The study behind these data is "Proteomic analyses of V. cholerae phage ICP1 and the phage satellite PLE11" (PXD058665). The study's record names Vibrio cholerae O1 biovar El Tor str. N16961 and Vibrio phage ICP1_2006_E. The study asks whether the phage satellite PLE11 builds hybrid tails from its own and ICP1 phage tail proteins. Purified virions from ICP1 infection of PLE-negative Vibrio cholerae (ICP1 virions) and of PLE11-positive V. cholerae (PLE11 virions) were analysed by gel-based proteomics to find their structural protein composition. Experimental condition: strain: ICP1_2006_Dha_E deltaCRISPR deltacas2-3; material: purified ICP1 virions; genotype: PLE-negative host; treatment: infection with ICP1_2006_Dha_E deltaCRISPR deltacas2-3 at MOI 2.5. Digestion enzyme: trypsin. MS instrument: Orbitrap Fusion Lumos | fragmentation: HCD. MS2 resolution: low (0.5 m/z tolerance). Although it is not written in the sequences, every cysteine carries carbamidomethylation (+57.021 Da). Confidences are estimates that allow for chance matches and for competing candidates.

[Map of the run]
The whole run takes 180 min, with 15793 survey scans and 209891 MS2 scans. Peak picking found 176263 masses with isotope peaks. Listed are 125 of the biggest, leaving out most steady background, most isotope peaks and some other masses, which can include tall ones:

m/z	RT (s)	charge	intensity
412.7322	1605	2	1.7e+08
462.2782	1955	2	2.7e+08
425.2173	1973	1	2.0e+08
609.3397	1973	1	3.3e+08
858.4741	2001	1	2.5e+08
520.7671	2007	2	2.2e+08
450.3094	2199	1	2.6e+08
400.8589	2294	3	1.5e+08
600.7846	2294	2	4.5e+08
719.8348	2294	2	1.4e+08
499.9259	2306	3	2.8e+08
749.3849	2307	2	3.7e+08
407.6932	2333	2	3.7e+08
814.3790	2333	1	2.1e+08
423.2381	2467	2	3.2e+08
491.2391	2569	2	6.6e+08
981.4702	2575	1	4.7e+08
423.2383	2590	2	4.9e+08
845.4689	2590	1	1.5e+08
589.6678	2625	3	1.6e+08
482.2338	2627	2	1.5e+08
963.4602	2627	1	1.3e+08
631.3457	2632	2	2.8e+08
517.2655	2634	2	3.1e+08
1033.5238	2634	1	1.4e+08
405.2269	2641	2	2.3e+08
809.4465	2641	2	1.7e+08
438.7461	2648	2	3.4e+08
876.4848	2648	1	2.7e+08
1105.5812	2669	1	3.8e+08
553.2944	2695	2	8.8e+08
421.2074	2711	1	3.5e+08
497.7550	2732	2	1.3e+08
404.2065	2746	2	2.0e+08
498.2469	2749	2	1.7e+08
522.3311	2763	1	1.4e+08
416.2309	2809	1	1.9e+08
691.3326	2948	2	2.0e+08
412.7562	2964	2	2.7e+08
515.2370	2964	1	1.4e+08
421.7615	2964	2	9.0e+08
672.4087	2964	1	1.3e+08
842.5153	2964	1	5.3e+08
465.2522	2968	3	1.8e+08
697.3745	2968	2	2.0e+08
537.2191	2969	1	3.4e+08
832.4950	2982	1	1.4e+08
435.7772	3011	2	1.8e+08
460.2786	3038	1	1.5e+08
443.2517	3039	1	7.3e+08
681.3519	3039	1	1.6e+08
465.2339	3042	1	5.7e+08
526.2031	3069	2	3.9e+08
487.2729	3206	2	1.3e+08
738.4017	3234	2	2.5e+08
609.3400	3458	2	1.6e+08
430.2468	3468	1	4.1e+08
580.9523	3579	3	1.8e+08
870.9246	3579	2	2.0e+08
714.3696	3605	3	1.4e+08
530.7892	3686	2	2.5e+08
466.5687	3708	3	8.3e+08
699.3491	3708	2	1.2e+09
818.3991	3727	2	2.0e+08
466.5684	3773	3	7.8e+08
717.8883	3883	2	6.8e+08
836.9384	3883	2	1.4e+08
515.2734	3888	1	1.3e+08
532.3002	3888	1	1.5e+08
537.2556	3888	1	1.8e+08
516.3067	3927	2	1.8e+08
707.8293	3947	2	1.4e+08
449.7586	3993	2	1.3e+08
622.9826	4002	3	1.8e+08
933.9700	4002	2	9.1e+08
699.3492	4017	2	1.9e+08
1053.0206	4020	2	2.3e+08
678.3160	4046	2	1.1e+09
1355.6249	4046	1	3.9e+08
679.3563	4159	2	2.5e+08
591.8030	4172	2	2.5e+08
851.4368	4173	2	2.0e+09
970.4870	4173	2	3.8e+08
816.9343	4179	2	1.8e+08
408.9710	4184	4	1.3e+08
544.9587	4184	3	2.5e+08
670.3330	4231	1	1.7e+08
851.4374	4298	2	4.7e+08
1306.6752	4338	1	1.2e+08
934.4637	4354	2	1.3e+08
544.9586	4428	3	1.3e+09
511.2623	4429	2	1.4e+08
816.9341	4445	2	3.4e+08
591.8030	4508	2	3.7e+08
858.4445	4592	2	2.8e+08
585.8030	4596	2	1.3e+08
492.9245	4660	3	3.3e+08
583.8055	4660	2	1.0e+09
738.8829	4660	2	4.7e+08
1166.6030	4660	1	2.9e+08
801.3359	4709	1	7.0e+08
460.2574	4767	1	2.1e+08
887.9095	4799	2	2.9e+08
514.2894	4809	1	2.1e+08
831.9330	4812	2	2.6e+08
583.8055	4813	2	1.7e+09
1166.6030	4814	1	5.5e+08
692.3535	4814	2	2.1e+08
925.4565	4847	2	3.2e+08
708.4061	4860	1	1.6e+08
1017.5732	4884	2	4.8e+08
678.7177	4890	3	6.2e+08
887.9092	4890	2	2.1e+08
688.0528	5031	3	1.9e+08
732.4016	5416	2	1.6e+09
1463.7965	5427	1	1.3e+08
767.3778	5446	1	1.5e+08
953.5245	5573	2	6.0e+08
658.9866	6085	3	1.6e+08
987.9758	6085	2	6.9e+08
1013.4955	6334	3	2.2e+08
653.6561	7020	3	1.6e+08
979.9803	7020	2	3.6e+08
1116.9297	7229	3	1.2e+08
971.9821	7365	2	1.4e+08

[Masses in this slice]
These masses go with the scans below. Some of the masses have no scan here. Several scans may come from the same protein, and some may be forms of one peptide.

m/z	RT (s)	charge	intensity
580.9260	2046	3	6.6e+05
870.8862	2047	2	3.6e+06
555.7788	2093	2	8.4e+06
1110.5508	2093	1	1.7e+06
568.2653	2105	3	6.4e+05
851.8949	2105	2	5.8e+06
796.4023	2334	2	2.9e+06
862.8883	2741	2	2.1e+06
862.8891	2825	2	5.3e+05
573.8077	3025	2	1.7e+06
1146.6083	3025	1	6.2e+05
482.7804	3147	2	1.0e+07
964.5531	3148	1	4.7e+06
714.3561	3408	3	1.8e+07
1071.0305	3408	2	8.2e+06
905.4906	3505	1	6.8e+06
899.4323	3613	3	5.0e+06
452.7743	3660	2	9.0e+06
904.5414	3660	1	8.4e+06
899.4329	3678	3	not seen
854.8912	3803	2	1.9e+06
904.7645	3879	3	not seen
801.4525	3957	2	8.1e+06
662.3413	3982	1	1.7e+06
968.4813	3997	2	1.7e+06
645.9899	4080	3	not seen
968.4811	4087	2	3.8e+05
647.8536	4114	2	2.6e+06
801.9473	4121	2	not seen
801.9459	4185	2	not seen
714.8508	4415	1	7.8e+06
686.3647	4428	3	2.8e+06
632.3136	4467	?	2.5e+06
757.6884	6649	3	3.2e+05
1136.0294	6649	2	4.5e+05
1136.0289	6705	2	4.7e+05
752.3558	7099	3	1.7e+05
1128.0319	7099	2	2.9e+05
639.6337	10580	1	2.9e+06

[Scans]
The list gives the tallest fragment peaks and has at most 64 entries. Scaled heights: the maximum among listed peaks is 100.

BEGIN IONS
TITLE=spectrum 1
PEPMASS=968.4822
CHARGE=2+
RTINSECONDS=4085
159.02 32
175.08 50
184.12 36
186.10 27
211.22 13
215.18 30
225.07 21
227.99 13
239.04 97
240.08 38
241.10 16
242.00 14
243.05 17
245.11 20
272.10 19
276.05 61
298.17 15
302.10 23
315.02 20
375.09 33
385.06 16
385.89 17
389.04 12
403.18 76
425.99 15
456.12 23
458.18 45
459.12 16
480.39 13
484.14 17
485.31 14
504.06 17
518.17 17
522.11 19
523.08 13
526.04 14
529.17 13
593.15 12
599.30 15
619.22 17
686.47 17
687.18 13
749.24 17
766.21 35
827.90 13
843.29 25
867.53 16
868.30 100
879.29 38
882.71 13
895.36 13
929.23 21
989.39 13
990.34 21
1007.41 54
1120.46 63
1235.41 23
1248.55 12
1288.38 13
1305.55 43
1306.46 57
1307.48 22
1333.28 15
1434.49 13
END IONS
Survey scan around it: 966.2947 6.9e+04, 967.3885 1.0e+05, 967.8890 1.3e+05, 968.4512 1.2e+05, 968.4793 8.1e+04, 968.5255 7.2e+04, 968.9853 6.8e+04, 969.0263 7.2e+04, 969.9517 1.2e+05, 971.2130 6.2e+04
Possible identities:
* ASVDEEGKLQLFTDNNR, probability 0.99
Protein: Flagellin C (flaC, P0C6C5, Vibrio cholerae)
Marked peaks: 403.18 [y(3)]; 1120.46 [y(9)]; 1007.41 [y(8)]; 175.08 [y(1)]; 1305.55 [y(11)]; 879.29 [y(7)]; 766.21 [y(6)]; 159.02 [b(2)]; 990.34 [y(8)-NH3]; 929.23 [b(9)]; 272.10 [y(2)-NH3]; 749.24 [y(6)-NH3]; 484.14 [b(5)-H2O]; 619.22 [y(5)]; 504.06 [y(8)(2+)]; 518.17 [y(4)]; 385.06 [y(3)-H2O]; 989.39 [y(8)-H2O]; 529.17 [b(10)(2+)]; 1434.49 [y(12)]; 1248.55 [y(10)]

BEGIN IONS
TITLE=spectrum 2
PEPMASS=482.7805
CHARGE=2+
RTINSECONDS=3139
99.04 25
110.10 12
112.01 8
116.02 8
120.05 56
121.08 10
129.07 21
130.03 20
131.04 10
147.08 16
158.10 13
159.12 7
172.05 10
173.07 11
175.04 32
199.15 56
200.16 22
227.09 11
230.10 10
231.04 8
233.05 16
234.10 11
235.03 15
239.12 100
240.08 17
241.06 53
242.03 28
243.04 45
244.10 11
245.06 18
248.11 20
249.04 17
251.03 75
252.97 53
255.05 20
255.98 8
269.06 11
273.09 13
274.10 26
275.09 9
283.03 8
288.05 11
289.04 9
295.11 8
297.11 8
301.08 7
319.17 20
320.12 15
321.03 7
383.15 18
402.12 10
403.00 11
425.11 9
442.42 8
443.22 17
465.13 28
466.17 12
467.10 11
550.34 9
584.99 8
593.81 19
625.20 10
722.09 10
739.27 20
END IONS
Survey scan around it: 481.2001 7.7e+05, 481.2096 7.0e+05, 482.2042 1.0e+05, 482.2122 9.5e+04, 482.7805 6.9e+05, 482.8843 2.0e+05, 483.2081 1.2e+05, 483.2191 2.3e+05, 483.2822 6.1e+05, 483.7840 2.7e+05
Possible identities:
* LLNGTFATK, probability 0.99
Protein: Flagellin C (flaC, P0C6C5, Vibrio cholerae)
Marked peaks: 120.05 [immonium F]; 199.15 [a(2)]; 129.07 [y(1)-H2O]; 319.17 [y(3)]; 248.11 [y(2)]; 147.08 [y(1)]; 227.09 [b(2)]; 301.08 [y(3)-H2O]

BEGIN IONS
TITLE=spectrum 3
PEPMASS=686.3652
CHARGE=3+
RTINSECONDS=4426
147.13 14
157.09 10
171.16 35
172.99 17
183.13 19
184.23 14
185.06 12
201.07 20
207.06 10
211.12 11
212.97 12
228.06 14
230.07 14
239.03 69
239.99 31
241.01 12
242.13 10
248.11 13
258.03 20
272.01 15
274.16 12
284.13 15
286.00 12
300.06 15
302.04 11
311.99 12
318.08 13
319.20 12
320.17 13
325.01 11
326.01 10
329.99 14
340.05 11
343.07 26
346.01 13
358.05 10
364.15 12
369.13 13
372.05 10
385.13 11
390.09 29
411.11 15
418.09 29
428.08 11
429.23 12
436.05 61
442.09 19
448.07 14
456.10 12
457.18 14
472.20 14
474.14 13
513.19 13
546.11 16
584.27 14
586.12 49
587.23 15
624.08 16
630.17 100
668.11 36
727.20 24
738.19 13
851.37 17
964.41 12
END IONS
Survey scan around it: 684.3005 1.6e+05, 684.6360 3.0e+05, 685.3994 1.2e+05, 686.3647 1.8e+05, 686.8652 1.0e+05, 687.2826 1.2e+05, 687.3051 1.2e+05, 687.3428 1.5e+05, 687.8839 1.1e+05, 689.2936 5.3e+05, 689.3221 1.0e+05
Possible identities:
* VAETTSFGGNKLLNGTFATK at M+1, probability 0.75
* VAETTSFGGN[+0.9840]KLLNGTFATK, probability 0.20
Protein: Flagellin C (flaC, P0C6C5, Vibrio cholerae)
Marked peaks for the first candidate: 171.16 [b(2)]; 851.37 [y(8)]; 272.01 [a(3)]; 300.06 [b(3)]; 230.07 [y(2)-H2O]; 147.13 [y(1)]; 738.19 [y(7)]; 248.11 [y(2)]; 964.41 [y(9) or b(10)]

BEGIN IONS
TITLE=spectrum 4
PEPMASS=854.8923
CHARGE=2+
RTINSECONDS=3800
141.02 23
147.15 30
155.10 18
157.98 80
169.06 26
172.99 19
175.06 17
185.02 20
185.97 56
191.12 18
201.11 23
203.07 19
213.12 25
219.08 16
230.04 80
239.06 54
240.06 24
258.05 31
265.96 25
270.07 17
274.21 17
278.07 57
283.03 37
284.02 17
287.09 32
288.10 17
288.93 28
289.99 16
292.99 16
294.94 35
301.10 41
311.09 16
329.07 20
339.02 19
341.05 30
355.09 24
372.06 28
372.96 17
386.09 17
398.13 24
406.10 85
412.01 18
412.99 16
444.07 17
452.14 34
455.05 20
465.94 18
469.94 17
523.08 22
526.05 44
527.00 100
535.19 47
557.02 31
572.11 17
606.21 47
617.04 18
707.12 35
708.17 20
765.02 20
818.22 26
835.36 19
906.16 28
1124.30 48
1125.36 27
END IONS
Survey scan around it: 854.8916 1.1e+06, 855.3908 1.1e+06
Possible identities:
* NANDGISMAQTAEGAMK, probability 0.98
Protein: Flagellin C (flaC, P0C6C5, Vibrio cholerae)
Marked peaks: 406.10 [y(4)]; 157.98 [a(2)]; 278.07 [y(2)]; 185.97 [b(2)]; 1124.30 [y(11)]; 535.19 [y(5)]; 606.21 [y(6)]; 283.03 [b(3)-NH3]; 707.12 [y(7)]; 147.15 [y(1)]; 1125.36 [y(11) isotope]; 169.06 [b(2)-NH3]; 708.17 [y(7) isotope]; 455.05 [b(5)-NH3]; 835.36 [y(8)]; 444.07 [a(5)]

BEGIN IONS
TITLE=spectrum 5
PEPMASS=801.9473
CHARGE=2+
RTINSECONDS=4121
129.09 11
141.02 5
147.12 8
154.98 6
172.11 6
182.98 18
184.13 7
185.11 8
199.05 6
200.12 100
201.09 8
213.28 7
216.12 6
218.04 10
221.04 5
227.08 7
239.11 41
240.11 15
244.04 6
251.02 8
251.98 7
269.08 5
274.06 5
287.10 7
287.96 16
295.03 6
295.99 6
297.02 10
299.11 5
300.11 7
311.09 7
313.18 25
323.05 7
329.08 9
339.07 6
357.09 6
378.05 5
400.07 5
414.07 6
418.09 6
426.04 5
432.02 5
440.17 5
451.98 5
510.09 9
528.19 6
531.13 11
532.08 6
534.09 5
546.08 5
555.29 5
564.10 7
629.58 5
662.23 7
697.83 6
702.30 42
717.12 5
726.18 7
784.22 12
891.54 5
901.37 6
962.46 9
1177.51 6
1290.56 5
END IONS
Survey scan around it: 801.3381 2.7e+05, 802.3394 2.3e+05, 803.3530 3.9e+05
Possible identities:
* AQILSQASSSVLAQ[+0.9840]AK, probability 0.95
Protein: Flagellin C (flaC, P0C6C5, Vibrio cholerae)
Marked peaks: 200.12 [b(2)]; 702.30 [y(14)(2+)]; 313.18 [b(3)]; 182.98 [b(2)-NH3]; 129.09 [y(1)-H2O]; 531.13 [y(5)]; 218.04 [y(2)]; 962.46 [y(10)]; 329.08 [y(3)-H2O]; 147.12 [y(1)]; 418.09 [y(4)]; 172.11 [a(2)]; 1177.51 [y(12)]; 891.54 [y(9)]

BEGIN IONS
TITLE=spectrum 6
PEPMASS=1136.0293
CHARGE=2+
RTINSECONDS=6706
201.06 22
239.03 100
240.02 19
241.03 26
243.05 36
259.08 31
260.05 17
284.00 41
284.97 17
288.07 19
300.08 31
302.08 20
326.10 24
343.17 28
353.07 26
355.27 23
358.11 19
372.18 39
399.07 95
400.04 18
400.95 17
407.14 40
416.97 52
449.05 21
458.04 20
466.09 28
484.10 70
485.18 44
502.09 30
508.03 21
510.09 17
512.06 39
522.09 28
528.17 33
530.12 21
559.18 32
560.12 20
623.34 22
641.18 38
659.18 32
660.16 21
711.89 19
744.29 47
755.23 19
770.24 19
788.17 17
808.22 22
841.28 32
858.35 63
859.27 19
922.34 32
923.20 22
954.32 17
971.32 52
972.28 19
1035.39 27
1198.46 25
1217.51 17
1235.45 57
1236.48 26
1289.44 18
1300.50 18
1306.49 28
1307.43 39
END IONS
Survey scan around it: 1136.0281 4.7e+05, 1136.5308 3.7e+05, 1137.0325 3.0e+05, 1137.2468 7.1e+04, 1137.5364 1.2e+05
Possible identities:
* EGDDIEELATYINGQTDM[+15.9949]IK, probability 0.99
Protein: Flagellin C (flaC, P0C6C5, Vibrio cholerae)
Marked peaks: 399.07 [b(4)-H2O]; 416.97 [b(4)]; 284.00 [b(3)-H2O]; 407.14 [y(3)]; 512.06 [b(5)-H2O]; 641.18 [b(6)-H2O]; 659.18 [b(6)]; 922.34 [y(8)]; 522.09 [y(4)]; 1035.39 [y(9)]; 1198.46 [y(10)]; 808.22 [y(7)]; 623.34 [y(5)]; 923.20 [y(8) isotope]; 530.12 [b(5)]; 302.08 [b(3)]; 770.24 [b(7)-H2O]; 400.04 [b(4)-H2O isotope]; 788.17 [b(7)]; 954.32 [b(9)-H2O]

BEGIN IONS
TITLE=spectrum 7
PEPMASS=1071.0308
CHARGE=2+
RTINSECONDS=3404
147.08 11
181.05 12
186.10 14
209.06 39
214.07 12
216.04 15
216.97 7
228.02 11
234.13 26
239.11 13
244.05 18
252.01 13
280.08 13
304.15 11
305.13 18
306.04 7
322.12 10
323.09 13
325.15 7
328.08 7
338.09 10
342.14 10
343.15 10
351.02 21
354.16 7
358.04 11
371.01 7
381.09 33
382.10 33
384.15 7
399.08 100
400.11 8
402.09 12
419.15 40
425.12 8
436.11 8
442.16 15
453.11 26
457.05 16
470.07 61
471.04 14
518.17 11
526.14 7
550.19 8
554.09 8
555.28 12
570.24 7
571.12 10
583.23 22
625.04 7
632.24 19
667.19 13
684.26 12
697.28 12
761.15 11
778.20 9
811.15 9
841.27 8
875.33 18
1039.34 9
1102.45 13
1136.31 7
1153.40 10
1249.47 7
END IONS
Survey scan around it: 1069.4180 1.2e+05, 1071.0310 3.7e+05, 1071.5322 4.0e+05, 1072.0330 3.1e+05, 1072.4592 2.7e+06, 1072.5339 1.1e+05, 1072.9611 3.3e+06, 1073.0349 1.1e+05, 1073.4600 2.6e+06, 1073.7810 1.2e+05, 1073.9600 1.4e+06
Possible identities:
* FNHAINNLDNINENVNASK, probability 0.99
Protein: Flagellin C (flaC, P0C6C5, Vibrio cholerae)
Marked peaks: 399.08 [b(3)]; 470.07 [b(4)]; 419.15 [y(4)]; 382.10 [b(3)-NH3]; 381.09 [b(3)-H2O]; 234.13 [y(2) or a(2)]; 453.11 [b(4)-NH3]; 583.23 [b(5)]; 632.24 [y(6)]; 305.13 [y(3)]; 875.33 [y(8)]; 244.05 [b(2)-H2O]; 442.16 [a(4)]; 216.04 [y(2)-H2O]; 471.04 [b(4) isotope]; 1102.45 [y(10)]; 697.28 [b(6)]; 402.09 [y(4)-NH3]; 555.28 [a(5)]; 147.08 [y(1)]; 761.15 [y(7)]; 518.17 [y(5)]; 1153.40 [b(10)]; 1039.34 [b(9)]; 400.11 [b(3) isotope]; 1249.47 [b(11)-NH3]; 371.01 [a(3)]; 1136.31 [b(10)-NH3]

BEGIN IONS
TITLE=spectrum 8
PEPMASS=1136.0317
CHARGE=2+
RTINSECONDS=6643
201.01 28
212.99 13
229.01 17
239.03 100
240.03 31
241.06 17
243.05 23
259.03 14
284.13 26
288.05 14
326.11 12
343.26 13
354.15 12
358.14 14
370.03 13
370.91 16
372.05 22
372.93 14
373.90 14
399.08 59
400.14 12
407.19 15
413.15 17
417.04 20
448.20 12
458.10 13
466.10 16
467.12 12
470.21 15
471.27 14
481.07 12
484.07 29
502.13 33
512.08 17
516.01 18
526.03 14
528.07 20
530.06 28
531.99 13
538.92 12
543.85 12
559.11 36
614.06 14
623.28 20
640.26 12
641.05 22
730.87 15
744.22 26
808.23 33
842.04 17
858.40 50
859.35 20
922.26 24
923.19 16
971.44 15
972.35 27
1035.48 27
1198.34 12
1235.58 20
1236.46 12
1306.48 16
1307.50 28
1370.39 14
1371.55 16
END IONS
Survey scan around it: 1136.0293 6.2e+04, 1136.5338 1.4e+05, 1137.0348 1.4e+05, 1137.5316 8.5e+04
Same precursor as scan 6. Recurring here: that scan's b(4), b(5), y(3), y(5), y(7), y(8) and y(9).
Possible identities:
* EGDDIEELATYINGQTDM[+15.9949]IK, probability 0.99
Protein: Flagellin C (flaC, P0C6C5, Vibrio cholerae)
Marked peaks: 399.08 [b(4)-H2O]; 502.13 [a(5)]; 808.23 [y(7)]; 530.06 [b(5)]; 1035.48 [y(9)]; 972.35 [b(9)]; 922.26 [y(8)]; 243.05 [y(2)-NH3]; 417.04 [b(4)]; 623.28 [y(5)]; 512.08 [b(5)-H2O]; 923.19 [y(8) isotope]; 407.19 [y(3)]; 400.14 [b(4)-H2O isotope]

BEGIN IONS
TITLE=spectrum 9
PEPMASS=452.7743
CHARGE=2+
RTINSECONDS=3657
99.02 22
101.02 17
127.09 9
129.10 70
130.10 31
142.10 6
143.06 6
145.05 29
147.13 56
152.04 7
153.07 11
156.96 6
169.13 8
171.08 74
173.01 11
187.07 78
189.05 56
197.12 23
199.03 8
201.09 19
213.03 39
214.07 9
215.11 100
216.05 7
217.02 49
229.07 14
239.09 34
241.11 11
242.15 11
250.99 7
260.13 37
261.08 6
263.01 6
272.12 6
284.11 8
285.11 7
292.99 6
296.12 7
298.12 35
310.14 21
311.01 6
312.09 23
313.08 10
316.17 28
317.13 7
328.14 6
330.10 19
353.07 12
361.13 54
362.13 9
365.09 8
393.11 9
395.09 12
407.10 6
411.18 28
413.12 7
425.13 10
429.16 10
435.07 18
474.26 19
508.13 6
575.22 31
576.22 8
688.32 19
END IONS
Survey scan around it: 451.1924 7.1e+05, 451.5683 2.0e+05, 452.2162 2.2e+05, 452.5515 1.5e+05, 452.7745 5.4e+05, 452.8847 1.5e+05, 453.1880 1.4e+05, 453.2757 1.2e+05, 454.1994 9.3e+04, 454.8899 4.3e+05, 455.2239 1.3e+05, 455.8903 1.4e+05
Possible identities:
* TDLTITLK, probability 0.99
Protein: Flagellin C (flaC, P0C6C5, Vibrio cholerae)
Marked peaks: 129.10 [y(1)-H2O]; 189.05 [a(2)]; 147.13 [y(1)]; 361.13 [y(3)]; 217.02 [b(2)]; 260.13 [y(2)]; 575.22 [y(5)]; 312.09 [b(3)-H2O]; 688.32 [y(6)]; 330.10 [b(3)]; 474.26 [y(4)]; 242.15 [y(2)-H2O]; 362.13 [y(3) isotope]; 576.22 [y(5) isotope]; 199.03 [b(2)-H2O]; 413.12 [b(4)-H2O]

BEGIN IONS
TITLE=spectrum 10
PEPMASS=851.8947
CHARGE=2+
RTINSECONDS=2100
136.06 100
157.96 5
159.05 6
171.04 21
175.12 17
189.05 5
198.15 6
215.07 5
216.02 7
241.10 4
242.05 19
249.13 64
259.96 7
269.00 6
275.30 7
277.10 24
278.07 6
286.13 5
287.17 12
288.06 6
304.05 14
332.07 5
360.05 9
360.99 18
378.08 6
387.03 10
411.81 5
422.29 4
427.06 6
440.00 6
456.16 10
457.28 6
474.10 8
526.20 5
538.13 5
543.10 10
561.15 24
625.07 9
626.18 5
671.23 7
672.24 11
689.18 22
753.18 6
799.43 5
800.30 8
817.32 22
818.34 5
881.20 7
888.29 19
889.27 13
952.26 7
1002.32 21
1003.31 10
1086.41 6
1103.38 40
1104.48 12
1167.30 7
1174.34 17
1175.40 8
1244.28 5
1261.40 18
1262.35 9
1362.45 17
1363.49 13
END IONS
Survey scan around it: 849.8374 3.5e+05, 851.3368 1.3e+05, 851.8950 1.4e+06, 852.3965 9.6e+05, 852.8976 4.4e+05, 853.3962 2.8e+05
Possible identities:
* YLTSATNAQQSSM[+15.9949]ER, probability 0.99
Protein: Flagellin C (flaC, P0C6C5, Vibrio cholerae)
Marked peaks: 249.13 [a(2)]; 277.10 [b(2)]; 175.12 [y(1)]; 304.05 [y(2)]; 287.17 [y(2)-NH3]; 625.07 [y(5)]; 360.05 [b(3)-H2O]; 881.20 [y(7)]; 952.26 [y(8)]; 1167.30 [y(10)]; 753.18 [y(6)]; 378.08 [b(3)]; 286.13 [y(2)-H2O]; 157.96 [y(1)-NH3]; 538.13 [y(4)]

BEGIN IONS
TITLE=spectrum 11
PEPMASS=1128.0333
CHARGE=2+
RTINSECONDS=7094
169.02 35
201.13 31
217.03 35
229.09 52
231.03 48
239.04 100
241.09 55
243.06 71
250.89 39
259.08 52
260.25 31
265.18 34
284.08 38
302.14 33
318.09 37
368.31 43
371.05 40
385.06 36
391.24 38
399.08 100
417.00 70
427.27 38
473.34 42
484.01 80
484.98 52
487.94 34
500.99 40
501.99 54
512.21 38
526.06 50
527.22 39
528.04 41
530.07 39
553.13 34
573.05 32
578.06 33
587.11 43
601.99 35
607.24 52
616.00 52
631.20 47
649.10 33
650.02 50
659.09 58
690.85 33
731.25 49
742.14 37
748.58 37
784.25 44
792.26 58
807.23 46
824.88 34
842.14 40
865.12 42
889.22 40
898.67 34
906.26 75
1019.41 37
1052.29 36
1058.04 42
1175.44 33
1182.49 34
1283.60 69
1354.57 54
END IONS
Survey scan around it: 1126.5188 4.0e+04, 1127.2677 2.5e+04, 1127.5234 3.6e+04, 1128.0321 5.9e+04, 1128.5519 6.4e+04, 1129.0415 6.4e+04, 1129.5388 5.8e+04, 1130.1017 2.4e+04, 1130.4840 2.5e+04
Compared with scan 6, this peptide measures about 15.99 Da lighter. The peaks in common include scan 6's b(3), b(4), b(5) and b(6). Moved by the same mass: scan 6's y(3) to 391.24, y(5) to 607.24, y(7) to 792.26, y(8) to 906.26, y(9) to 1019.41.
Possible identities:
* EGDDIEELATYINGQTDMIK, probability 0.99
Protein: Flagellin C (flaC, P0C6C5, Vibrio cholerae)
Marked peaks: 906.26 [y(8)]; 417.00 [b(4)]; 1283.60 [y(11)]; 792.26 [y(7)]; 659.09 [b(6)]; 1354.57 [y(12)]; 607.24 [y(5)]; 530.07 [b(5)]; 391.24 [y(3)]; 1019.41 [y(9)]; 1182.49 [y(10)]; 302.14 [b(3)]

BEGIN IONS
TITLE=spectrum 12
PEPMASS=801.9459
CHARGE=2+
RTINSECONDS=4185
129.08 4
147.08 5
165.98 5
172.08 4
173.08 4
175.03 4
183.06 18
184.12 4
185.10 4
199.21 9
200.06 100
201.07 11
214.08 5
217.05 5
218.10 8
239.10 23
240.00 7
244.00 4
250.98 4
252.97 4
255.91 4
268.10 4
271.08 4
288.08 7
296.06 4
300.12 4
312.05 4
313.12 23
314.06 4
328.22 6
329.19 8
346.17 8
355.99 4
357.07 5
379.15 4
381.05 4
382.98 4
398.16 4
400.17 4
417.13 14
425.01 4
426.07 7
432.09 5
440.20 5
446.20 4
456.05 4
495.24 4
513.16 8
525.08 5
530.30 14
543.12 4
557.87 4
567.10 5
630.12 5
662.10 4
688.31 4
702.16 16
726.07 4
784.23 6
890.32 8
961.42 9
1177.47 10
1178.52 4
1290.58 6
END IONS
The same precursor as scan 5. A modification may sit on another residue here, which would move the fragments between the two sites. The peaks in common include that scan's b(3), y(1), y(2), y(12) and y(14)(2+).
Possible identities:
* AQILSQ[+0.9840]ASSSVLAQAK, probability 0.99
Protein: Flagellin C (flaC, P0C6C5, Vibrio cholerae)
Marked peaks: 200.06 [b(2) or y(2)-H2O]; 313.12 [b(3)]; 183.06 [b(2)-NH3]; 702.16 [y(14)(2+)]; 530.30 [y(5)]; 417.13 [y(4)]; 1177.47 [y(12)]; 961.42 [y(10)]; 329.19 [y(3)-NH3]; 890.32 [y(9)]; 346.17 [y(3)]; 218.10 [y(2)]; 426.07 [b(4)]; 1290.58 [y(13)]; 147.08 [y(1)]; 172.08 [a(2)]; 129.08 [y(1)-H2O]; 398.16 [a(4)]; 495.24 [b(5)-H2O]; 400.17 [y(4)-NH3]; 296.06 [b(3)-NH3]; 1178.52 [y(12) isotope]

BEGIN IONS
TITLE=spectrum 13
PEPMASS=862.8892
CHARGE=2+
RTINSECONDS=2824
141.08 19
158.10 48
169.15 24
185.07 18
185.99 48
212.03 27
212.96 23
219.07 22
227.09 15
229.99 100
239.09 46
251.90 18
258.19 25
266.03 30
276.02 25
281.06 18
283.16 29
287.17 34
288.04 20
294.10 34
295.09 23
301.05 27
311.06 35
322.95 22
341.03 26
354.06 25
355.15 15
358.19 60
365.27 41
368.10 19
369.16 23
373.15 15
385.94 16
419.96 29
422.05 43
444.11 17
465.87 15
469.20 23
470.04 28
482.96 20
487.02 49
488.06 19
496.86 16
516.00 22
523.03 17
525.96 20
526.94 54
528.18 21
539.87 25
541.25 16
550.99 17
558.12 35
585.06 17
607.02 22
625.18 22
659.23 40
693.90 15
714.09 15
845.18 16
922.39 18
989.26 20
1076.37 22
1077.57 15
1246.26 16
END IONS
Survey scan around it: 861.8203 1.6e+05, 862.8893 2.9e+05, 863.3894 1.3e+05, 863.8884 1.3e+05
Relative to scan 4, this peptide measures about 15.99 Da heavier. The peaks in common include that scan's b(2). Moved by the same mass: scan 4's y(2) to 294.10, y(4) to 422.05, y(5) to 550.99.
Possible identities:
* NANDGISMAQTAEGAM[+15.9949]K, probability 0.99
Protein: Flagellin C (flaC, P0C6C5, Vibrio cholerae)
Marked peaks: 185.99 [b(2)]; 158.10 [a(2)]; 422.05 [y(4)]; 365.27 [y(3)]; 294.10 [y(2)]; 283.16 [b(3)-NH3]; 276.02 [y(2)-H2O]; 169.15 [b(2)-NH3]; 922.39 [y(9)]; 444.11 [a(5)]; 550.99 [y(5)]; 585.06 [b(6)]

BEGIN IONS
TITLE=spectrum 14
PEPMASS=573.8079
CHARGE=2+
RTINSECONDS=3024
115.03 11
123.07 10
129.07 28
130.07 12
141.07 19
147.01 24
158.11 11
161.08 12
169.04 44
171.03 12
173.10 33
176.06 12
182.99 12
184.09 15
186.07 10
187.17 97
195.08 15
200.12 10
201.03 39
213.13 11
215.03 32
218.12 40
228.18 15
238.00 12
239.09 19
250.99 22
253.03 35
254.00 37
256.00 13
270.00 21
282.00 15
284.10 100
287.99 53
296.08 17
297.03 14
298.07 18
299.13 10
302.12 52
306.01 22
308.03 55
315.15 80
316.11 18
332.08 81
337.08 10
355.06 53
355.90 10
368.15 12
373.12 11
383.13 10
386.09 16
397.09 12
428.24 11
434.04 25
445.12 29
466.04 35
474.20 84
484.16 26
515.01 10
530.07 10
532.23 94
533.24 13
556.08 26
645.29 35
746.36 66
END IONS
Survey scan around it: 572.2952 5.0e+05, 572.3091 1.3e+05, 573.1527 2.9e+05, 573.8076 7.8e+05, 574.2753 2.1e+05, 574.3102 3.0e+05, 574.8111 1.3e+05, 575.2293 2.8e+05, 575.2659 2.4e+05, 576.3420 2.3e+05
Possible identities:
* EGDVTISINAK, probability 0.99
Protein: Flagellin C (flaC, P0C6C5, Vibrio cholerae)
Marked peaks: 284.10 [b(3)-H2O]; 532.23 [y(5)]; 332.08 [y(3)]; 746.36 [y(7)]; 302.12 [b(3)]; 169.04 [b(2)-H2O]; 218.12 [y(2)]; 645.29 [y(6)]; 445.12 [y(4)]; 129.07 [y(1)-H2O]; 484.16 [b(5)-H2O]; 147.01 [y(1)]; 533.24 [y(5) isotope]; 373.12 [a(4)]; 383.13 [b(4)-H2O]

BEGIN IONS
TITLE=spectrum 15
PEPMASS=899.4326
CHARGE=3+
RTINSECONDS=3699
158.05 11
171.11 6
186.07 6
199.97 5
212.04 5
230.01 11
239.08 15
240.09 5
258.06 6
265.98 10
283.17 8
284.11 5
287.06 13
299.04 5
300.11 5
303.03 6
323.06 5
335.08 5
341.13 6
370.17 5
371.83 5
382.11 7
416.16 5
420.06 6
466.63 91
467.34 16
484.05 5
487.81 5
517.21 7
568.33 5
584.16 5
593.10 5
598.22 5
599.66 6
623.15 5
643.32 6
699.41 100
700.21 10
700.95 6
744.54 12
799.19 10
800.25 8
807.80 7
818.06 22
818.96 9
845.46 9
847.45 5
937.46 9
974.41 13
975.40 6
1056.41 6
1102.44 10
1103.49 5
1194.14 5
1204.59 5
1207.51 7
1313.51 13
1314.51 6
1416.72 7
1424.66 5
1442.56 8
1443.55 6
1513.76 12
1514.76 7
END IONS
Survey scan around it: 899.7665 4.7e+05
Possible identities:
* NANDGISM[+15.9949]AQTAEGAM[+15.9949]KETTNILQR, probability 0.90
Protein: Flagellin C (flaC, P0C6C5, Vibrio cholerae)
Marked peaks: 974.41 [y(8)]; 744.54 [y(6)]; 158.05 [a(2) or y(1)-NH3]; 1102.44 [y(9)]; 845.46 [y(7)]; 186.07 [b(2)]; 643.32 [y(5)]; 1056.41 [y(19)(2+)]; 975.40 [y(8) isotope]; 303.03 [y(2)]; 416.16 [y(3)]; 300.11 [b(3)]; 1103.49 [y(9) isotope]; 487.81 [y(8)(2+)]

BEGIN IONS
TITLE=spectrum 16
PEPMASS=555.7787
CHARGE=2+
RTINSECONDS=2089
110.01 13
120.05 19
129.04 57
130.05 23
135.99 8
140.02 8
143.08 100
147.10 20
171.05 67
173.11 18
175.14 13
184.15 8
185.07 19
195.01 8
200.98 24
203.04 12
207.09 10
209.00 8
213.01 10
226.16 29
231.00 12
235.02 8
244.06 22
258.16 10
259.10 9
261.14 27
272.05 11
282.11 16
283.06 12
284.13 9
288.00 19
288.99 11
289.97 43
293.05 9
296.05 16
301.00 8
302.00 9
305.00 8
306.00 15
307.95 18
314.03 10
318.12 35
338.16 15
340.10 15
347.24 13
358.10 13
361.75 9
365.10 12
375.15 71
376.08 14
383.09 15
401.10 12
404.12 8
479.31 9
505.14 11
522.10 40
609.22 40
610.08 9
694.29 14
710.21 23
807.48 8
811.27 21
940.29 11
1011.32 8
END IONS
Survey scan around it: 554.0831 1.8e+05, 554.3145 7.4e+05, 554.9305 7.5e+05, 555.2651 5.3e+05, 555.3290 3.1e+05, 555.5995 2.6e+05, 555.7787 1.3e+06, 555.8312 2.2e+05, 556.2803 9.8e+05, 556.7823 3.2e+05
Possible identities:
* VAETTSFGGNK, probability 0.99
Protein: Flagellin C (flaC, P0C6C5, Vibrio cholerae)
Marked peaks: 143.08 [a(2)]; 375.15 [y(4)]; 171.05 [b(2)]; 129.04 [y(1)-H2O]; 522.10 [y(5)]; 609.22 [y(6)]; 318.12 [y(3)]; 261.14 [y(2)]; 710.21 [y(7)]; 244.06 [y(2)-NH3]; 811.27 [y(8)]; 147.10 [y(1)]; 120.05 [immonium F]; 282.11 [b(3)-H2O]; 383.09 [b(4)-H2O]; 376.08 [y(4) isotope]; 358.10 [y(4)-NH3]; 401.10 [b(4)]; 940.29 [y(9)]; 272.05 [a(3)]; 505.14 [y(5)-NH3]; 610.08 [y(6) isotope]; 1011.32 [y(10)]; 305.00 [y(6)(2+)]

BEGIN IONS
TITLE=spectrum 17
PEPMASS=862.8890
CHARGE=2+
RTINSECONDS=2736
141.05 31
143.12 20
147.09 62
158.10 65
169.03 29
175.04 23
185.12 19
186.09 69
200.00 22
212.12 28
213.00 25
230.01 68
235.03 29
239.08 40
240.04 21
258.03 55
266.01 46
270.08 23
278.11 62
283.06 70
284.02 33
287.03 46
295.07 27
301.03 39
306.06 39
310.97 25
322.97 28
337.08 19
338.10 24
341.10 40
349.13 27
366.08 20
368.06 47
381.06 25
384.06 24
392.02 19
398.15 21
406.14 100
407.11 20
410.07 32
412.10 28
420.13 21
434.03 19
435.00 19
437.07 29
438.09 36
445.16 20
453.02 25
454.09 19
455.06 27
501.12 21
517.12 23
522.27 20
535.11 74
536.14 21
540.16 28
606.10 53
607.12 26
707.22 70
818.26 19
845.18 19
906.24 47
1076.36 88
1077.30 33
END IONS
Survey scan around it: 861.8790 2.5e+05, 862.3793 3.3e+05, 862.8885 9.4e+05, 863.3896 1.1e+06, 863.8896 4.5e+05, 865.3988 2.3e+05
Against scan 4, this peptide measures about 15.99 Da heavier. Recurring here: scan 4's b(2), y(1), y(2), y(4), y(5), y(6) and y(7).
Possible identities:
* NANDGISM[+15.9949]AQTAEGAMK, probability 0.98
Protein: Flagellin C (flaC, P0C6C5, Vibrio cholerae)
Marked peaks: 406.14 [y(4)]; 535.11 [y(5)]; 707.22 [y(7)]; 283.06 [b(3)-NH3]; 186.09 [b(2)]; 158.10 [a(2)]; 278.11 [y(2)]; 147.09 [y(1)]; 606.10 [y(6)]; 906.24 [y(9)]; 169.03 [b(2)-NH3]; 455.06 [b(5)-NH3]; 349.13 [y(3)]; 607.12 [y(6) isotope]; 517.12 [y(5)-H2O]; 398.15 [b(4)-NH3]; 536.14 [y(5) isotope]; 407.11 [y(4) isotope]; 818.26 [y(8)-NH3]

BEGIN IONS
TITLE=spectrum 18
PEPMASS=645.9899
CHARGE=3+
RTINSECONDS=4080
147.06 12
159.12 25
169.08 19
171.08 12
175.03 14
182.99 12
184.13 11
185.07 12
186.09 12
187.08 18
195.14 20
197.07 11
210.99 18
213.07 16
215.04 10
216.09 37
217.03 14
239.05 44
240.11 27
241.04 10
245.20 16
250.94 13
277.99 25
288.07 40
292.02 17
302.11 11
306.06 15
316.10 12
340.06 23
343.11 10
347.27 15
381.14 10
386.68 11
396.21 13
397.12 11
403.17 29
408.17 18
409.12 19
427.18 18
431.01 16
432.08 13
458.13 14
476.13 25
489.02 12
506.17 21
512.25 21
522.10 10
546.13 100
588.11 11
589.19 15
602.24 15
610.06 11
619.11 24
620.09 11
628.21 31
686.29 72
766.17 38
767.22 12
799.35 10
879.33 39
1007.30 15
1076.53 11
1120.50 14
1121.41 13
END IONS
Same neutral mass as scan 1, in a different charge state and at about the same time. Recurring here: scan 1's b(2), y(1), y(3), y(5), y(6), y(7), y(8) and y(9).
Possible identities:
* ASVDEEGKLQLFTDNNR, probability 0.99
Protein: Flagellin C (flaC, P0C6C5, Vibrio cholerae)
Marked peaks: 879.33 [y(7)]; 766.17 [y(6)]; 403.17 [y(3)]; 159.12 [b(2)]; 619.11 [y(5)]; 1007.30 [y(8)]; 1120.50 [y(9)]; 175.03 [y(1)]; 620.09 [y(5) isotope]; 522.10 [y(13)(3+)]

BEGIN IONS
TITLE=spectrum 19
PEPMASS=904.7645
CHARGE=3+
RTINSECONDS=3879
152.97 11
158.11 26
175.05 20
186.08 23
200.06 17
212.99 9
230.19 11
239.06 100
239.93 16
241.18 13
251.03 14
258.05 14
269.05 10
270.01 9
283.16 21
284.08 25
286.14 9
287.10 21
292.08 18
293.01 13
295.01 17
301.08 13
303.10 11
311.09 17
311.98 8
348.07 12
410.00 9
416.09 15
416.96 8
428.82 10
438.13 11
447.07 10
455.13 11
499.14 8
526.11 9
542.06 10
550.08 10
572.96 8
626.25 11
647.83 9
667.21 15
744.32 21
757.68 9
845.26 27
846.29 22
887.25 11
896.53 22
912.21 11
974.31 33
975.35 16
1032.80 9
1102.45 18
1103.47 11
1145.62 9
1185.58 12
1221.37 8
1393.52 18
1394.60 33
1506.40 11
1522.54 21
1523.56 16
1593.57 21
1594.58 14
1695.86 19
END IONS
Relative to scan 15, the neutral mass is about 16.00 Da heavier. The peaks in common include that scan's b(2), y(2), y(3), y(6), y(7), y(8) and y(9).
Possible identities:
* NANDGISM[+15.9949]AQTAEGAM[+31.9898]KETTNILQR, probability 0.85
Protein: Flagellin C (flaC, P0C6C5, Vibrio cholerae)
Marked peaks: 974.31 [y(8)]; 845.26 [y(7)]; 186.08 [b(2)]; 744.32 [y(6)]; 1593.57 [y(14)]; 1522.54 [y(13)]; 175.05 [y(1)]; 1393.52 [y(12)]; 1102.45 [y(9)]; 975.35 [y(8) isotope]; 1523.56 [y(13) isotope]; 416.09 [y(3)]; 1594.58 [y(14) isotope]; 1103.47 [y(9) isotope]; 912.21 [y(16)(2+)]; 303.10 [y(2)]

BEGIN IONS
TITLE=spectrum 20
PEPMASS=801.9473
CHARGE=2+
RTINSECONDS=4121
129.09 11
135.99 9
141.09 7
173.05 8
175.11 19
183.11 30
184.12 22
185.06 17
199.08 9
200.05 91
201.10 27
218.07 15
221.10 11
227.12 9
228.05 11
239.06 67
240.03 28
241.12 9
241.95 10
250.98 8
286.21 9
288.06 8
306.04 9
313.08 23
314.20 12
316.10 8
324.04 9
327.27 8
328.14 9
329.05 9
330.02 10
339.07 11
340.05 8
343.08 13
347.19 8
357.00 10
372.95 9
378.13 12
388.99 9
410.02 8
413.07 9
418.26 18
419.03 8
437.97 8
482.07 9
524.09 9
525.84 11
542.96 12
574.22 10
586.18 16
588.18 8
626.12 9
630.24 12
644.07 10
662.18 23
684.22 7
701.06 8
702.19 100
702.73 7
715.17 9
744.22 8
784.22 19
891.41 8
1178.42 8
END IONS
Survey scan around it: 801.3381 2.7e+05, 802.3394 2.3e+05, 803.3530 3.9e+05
The same precursor as scan 5 and at about the same time. The peaks in common include scan 5's b(2), b(3), y(2), y(4), y(9) and y(14)(2+).
Possible identities:
* AQILSQASSSVLAQ[+0.9840]AK, probability 0.98
Protein: Flagellin C (flaC, P0C6C5, Vibrio cholerae)
Marked peaks: 702.19 [y(14)(2+)]; 200.05 [b(2)]; 183.11 [b(2)-NH3]; 313.08 [b(3)]; 418.26 [y(4)]; 218.07 [y(2)]; 630.24 [y(6)]; 129.09 [y(1)-H2O]; 347.19 [y(3)]; 891.41 [y(9)]; 684.22 [a(7)]

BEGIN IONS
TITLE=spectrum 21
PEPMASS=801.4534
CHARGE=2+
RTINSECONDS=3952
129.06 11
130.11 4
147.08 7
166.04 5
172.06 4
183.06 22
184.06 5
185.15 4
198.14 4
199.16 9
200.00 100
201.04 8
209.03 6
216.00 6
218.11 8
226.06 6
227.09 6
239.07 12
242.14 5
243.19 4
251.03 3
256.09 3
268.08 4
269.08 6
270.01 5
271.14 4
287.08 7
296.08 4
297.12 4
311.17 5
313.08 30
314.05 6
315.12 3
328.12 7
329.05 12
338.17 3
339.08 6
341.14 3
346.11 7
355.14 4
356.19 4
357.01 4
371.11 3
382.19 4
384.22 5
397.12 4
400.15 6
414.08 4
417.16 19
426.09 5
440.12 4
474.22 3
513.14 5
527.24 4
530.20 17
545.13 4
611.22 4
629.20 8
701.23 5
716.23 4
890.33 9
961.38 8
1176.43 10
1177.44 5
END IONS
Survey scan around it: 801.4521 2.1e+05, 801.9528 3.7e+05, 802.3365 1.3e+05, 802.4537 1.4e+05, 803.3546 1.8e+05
Against scan 12, the neutral mass is about 0.99 Da lighter. The peaks in common include that scan's b(4), y(1), y(2), y(3), y(4), y(5), y(9) and y(10).
Possible identities:
* AQILSQASSSVLAQAK, probability 0.99
Protein: Flagellin C (flaC, P0C6C5, Vibrio cholerae)
Marked peaks: 200.00 [b(2)]; 313.08 [b(3)]; 183.06 [b(2)-NH3]; 417.16 [y(4)]; 530.20 [y(5)]; 329.05 [y(3)-NH3]; 129.06 [y(1)-H2O]; 1176.43 [y(12)]; 890.33 [y(9)]; 961.38 [y(10)]; 218.11 [y(2)]; 629.20 [y(6)]; 328.12 [y(3)-H2O]; 346.11 [y(3)]; 147.08 [y(1)]; 400.15 [y(4)-NH3]; 1177.44 [y(12) isotope]; 426.09 [b(4)]; 716.23 [y(7)]; 172.06 [a(2)]; 296.08 [b(3)-NH3]; 611.22 [y(6)-H2O]

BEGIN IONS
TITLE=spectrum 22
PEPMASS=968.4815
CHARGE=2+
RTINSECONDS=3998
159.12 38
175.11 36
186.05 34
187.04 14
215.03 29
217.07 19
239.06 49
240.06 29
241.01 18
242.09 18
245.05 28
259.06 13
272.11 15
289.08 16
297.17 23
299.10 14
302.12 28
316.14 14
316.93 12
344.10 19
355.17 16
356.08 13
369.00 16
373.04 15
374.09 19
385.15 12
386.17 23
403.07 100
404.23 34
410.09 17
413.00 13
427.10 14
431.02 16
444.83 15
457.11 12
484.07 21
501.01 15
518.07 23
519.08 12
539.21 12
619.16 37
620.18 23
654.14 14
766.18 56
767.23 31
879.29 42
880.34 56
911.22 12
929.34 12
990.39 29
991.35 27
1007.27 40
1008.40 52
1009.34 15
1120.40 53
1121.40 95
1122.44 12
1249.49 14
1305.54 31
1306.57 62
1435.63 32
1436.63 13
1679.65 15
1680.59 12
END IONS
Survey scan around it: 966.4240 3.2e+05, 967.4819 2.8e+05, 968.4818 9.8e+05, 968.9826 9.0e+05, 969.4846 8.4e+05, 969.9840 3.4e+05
Same neutral mass as scan 18, in a different charge state. Shared peaks include scan 18's b(2), y(1), y(3), y(5), y(6), y(7), y(8) and y(9).
Possible identities:
* ASVDEEGKLQLFTDNNR, probability 0.99
Protein: Flagellin C (flaC, P0C6C5, Vibrio cholerae)
Marked peaks: 403.07 [y(3)]; 880.34 [y(15)-H2O(2+)]; 766.18 [y(6)]; 1120.40 [y(9)]; 879.29 [y(7)]; 1007.27 [y(8)]; 159.12 [b(2)]; 619.16 [y(5)]; 175.11 [y(1)]; 404.23 [y(3) isotope]; 1305.54 [y(11)]; 767.23 [y(6) isotope]; 990.39 [y(8)-NH3]; 518.07 [y(4)]; 484.07 [b(5)-H2O]; 355.17 [b(4)-H2O]; 289.08 [y(2)]; 501.01 [y(4)-NH3]; 373.04 [b(4)]; 385.15 [y(3)-H2O]; 929.34 [b(9)]

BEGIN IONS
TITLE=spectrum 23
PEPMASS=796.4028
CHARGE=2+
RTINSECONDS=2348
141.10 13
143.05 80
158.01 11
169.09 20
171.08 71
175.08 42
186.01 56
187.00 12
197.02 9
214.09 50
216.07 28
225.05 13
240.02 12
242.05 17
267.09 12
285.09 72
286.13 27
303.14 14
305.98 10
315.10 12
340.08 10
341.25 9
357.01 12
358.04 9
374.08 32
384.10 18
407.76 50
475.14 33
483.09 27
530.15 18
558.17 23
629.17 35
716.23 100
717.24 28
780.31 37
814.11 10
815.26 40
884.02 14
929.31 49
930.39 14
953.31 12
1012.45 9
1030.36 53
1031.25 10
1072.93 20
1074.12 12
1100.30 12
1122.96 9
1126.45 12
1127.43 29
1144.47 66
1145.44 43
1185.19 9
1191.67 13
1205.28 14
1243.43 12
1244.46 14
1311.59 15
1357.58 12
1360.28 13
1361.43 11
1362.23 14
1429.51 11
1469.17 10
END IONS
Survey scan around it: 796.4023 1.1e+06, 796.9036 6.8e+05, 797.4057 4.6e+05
Possible identities:
* AVNVNTNVSAM[+15.9949]TAQR, probability 0.99
Protein: Flagellin C (flaC, P0C6C5, Vibrio cholerae)
Marked peaks: 143.05 [a(2)]; 285.09 [b(3)]; 171.08 [b(2)]; 175.08 [y(1)]; 780.31 [y(7)]; 475.14 [y(4)]; 374.08 [y(3)]; 384.10 [b(4)]; 303.14 [y(2)]; 267.09 [b(3)-H2O]; 158.01 [y(1)-NH3]

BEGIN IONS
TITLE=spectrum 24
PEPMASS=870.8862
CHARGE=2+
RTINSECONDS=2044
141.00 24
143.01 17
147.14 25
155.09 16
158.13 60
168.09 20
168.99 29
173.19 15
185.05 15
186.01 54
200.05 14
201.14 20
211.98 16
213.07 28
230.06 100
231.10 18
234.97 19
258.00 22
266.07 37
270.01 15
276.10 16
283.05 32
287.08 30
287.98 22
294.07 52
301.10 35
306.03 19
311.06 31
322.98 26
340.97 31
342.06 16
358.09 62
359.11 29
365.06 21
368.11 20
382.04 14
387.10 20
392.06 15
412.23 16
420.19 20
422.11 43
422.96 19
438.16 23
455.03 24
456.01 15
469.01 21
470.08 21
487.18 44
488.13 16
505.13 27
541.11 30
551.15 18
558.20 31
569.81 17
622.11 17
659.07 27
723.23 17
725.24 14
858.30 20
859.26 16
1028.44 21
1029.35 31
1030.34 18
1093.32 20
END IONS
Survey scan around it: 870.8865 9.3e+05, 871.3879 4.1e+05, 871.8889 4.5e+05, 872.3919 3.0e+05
Compared with scan 13, this peptide measures about 15.99 Da heavier. Shared peaks include scan 13's b(2), y(2), y(3), y(4) and y(5).
Possible identities:
* NANDGISM[+15.9949]AQTAEGAM[+15.9949]K, probability 0.99
Protein: Flagellin C (flaC, P0C6C5, Vibrio cholerae)
Marked peaks: 158.13 [a(2)]; 186.01 [b(2)]; 294.07 [y(2)]; 422.11 [y(4)]; 283.05 [b(3)-NH3]; 168.99 [b(2)-NH3]; 147.14 [y(1)]; 455.03 [b(5)-NH3]; 365.06 [y(3)]; 387.10 [a(4)]; 168.09 [b(2)-H2O]; 551.15 [y(5)]; 622.11 [y(6)]; 723.23 [y(7)]; 276.10 [y(2)-H2O]

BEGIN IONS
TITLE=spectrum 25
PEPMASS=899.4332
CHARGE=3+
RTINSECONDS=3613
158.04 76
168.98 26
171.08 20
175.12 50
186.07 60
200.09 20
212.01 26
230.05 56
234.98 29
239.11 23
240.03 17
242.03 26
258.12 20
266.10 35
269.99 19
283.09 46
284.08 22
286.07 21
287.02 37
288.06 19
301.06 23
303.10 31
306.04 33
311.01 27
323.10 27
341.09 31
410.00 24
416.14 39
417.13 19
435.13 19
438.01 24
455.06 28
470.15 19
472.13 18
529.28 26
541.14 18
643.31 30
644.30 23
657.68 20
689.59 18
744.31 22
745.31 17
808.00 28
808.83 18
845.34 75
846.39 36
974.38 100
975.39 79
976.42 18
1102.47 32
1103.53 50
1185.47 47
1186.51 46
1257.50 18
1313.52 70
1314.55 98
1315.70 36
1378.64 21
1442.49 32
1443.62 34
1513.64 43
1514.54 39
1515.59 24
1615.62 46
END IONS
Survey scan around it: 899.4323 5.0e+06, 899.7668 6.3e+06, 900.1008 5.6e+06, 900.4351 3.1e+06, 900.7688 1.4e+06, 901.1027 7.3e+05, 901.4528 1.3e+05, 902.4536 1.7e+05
The same precursor as scan 15. Recurring here: that scan's b(2), y(2), y(3), y(5), y(6), y(7), y(8) and y(9).
Possible identities:
* NANDGISM[+15.9949]AQTAEGAM[+15.9949]KETTNILQR, probability 0.98
Protein: Flagellin C (flaC, P0C6C5, Vibrio cholerae)
Marked peaks: 974.38 [y(8)]; 975.39 [y(8) isotope]; 158.04 [a(2)]; 845.34 [y(7)]; 186.07 [b(2)]; 175.12 [y(1)]; 416.14 [y(3)]; 846.39 [y(7) isotope]; 1102.47 [y(9)]; 303.10 [y(2)]; 643.31 [y(5)]; 455.06 [b(5)-NH3]; 168.98 [b(2)-NH3]; 529.28 [y(4)]; 744.31 [y(6)]; 286.07 [y(2)-NH3]; 689.59 [y(12)(2+)]; 472.13 [b(5)]

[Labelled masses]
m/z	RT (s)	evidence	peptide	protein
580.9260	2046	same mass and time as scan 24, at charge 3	NANDGISM[+15.9949]AQTAEGAM[+15.9949]K	flaC
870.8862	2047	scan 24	NANDGISM[+15.9949]AQTAEGAM[+15.9949]K	flaC
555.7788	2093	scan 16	VAETTSFGGNK	flaC
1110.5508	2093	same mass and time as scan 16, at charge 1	VAETTSFGGNK	flaC
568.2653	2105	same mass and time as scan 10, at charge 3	YLTSATNAQQSSM[+15.9949]ER	flaC
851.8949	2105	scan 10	YLTSATNAQQSSM[+15.9949]ER	flaC
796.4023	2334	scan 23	AVNVNTNVSAM[+15.9949]TAQR	flaC
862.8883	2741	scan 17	NANDGISM[+15.9949]AQTAEGAMK	flaC
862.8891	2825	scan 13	NANDGISMAQTAEGAM[+15.9949]K	flaC
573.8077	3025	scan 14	EGDVTISINAK	flaC
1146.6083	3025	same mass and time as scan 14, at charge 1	EGDVTISINAK	flaC
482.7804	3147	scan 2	LLNGTFATK	flaC
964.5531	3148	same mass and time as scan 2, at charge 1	LLNGTFATK	flaC
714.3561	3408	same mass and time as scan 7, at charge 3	FNHAINNLDNINENVNASK	flaC
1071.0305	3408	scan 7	FNHAINNLDNINENVNASK	flaC
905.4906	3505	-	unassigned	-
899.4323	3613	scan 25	NANDGISM[+15.9949]AQTAEGAM[+15.9949]KETTNILQR	flaC
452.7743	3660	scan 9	TDLTITLK	flaC
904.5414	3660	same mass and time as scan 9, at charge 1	TDLTITLK	flaC
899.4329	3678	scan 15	NANDGISM[+15.9949]AQTAEGAM[+15.9949]KETTNILQR	flaC
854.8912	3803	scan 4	NANDGISMAQTAEGAMK	flaC
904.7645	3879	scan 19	NANDGISM[+15.9949]AQTAEGAM[+31.9898]KETTNILQR	flaC
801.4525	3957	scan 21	AQILSQASSSVLAQAK	flaC
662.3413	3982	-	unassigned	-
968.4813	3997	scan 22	ASVDEEGKLQLFTDNNR	flaC
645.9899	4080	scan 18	ASVDEEGKLQLFTDNNR	flaC
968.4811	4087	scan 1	ASVDEEGKLQLFTDNNR	flaC
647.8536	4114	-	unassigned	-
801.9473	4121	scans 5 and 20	AQILSQASSSVLAQ[+0.9840]AK	flaC
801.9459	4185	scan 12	AQILSQ[+0.9840]ASSSVLAQAK	flaC
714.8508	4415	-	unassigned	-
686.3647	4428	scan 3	VAETTSFGGNKLLNGTFATK at M+1 (uncertain)	flaC
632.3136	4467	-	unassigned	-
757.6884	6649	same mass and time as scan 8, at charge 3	EGDDIEELATYINGQTDM[+15.9949]IK	flaC
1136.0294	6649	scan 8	EGDDIEELATYINGQTDM[+15.9949]IK	flaC
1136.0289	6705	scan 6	EGDDIEELATYINGQTDM[+15.9949]IK	flaC
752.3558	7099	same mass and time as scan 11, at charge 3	EGDDIEELATYINGQTDMIK	flaC
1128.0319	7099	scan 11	EGDDIEELATYINGQTDMIK	flaC
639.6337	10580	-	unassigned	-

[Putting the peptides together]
- Scans 1, 2, 3, 4, 5, 6, 7, 8, 9, 10, 11, 12, 13, 14, 15, 16, 17, 18, 19, 20, 21, 22, 23, 24 and 25: 13 peptides of Flagellin C (flaC, P0C6C5, Vibrio cholerae). These scans cover residues 2-31, 67-91, 126-145, 193-200, 204-251, 315-333 and 351-366 of its 377 residues.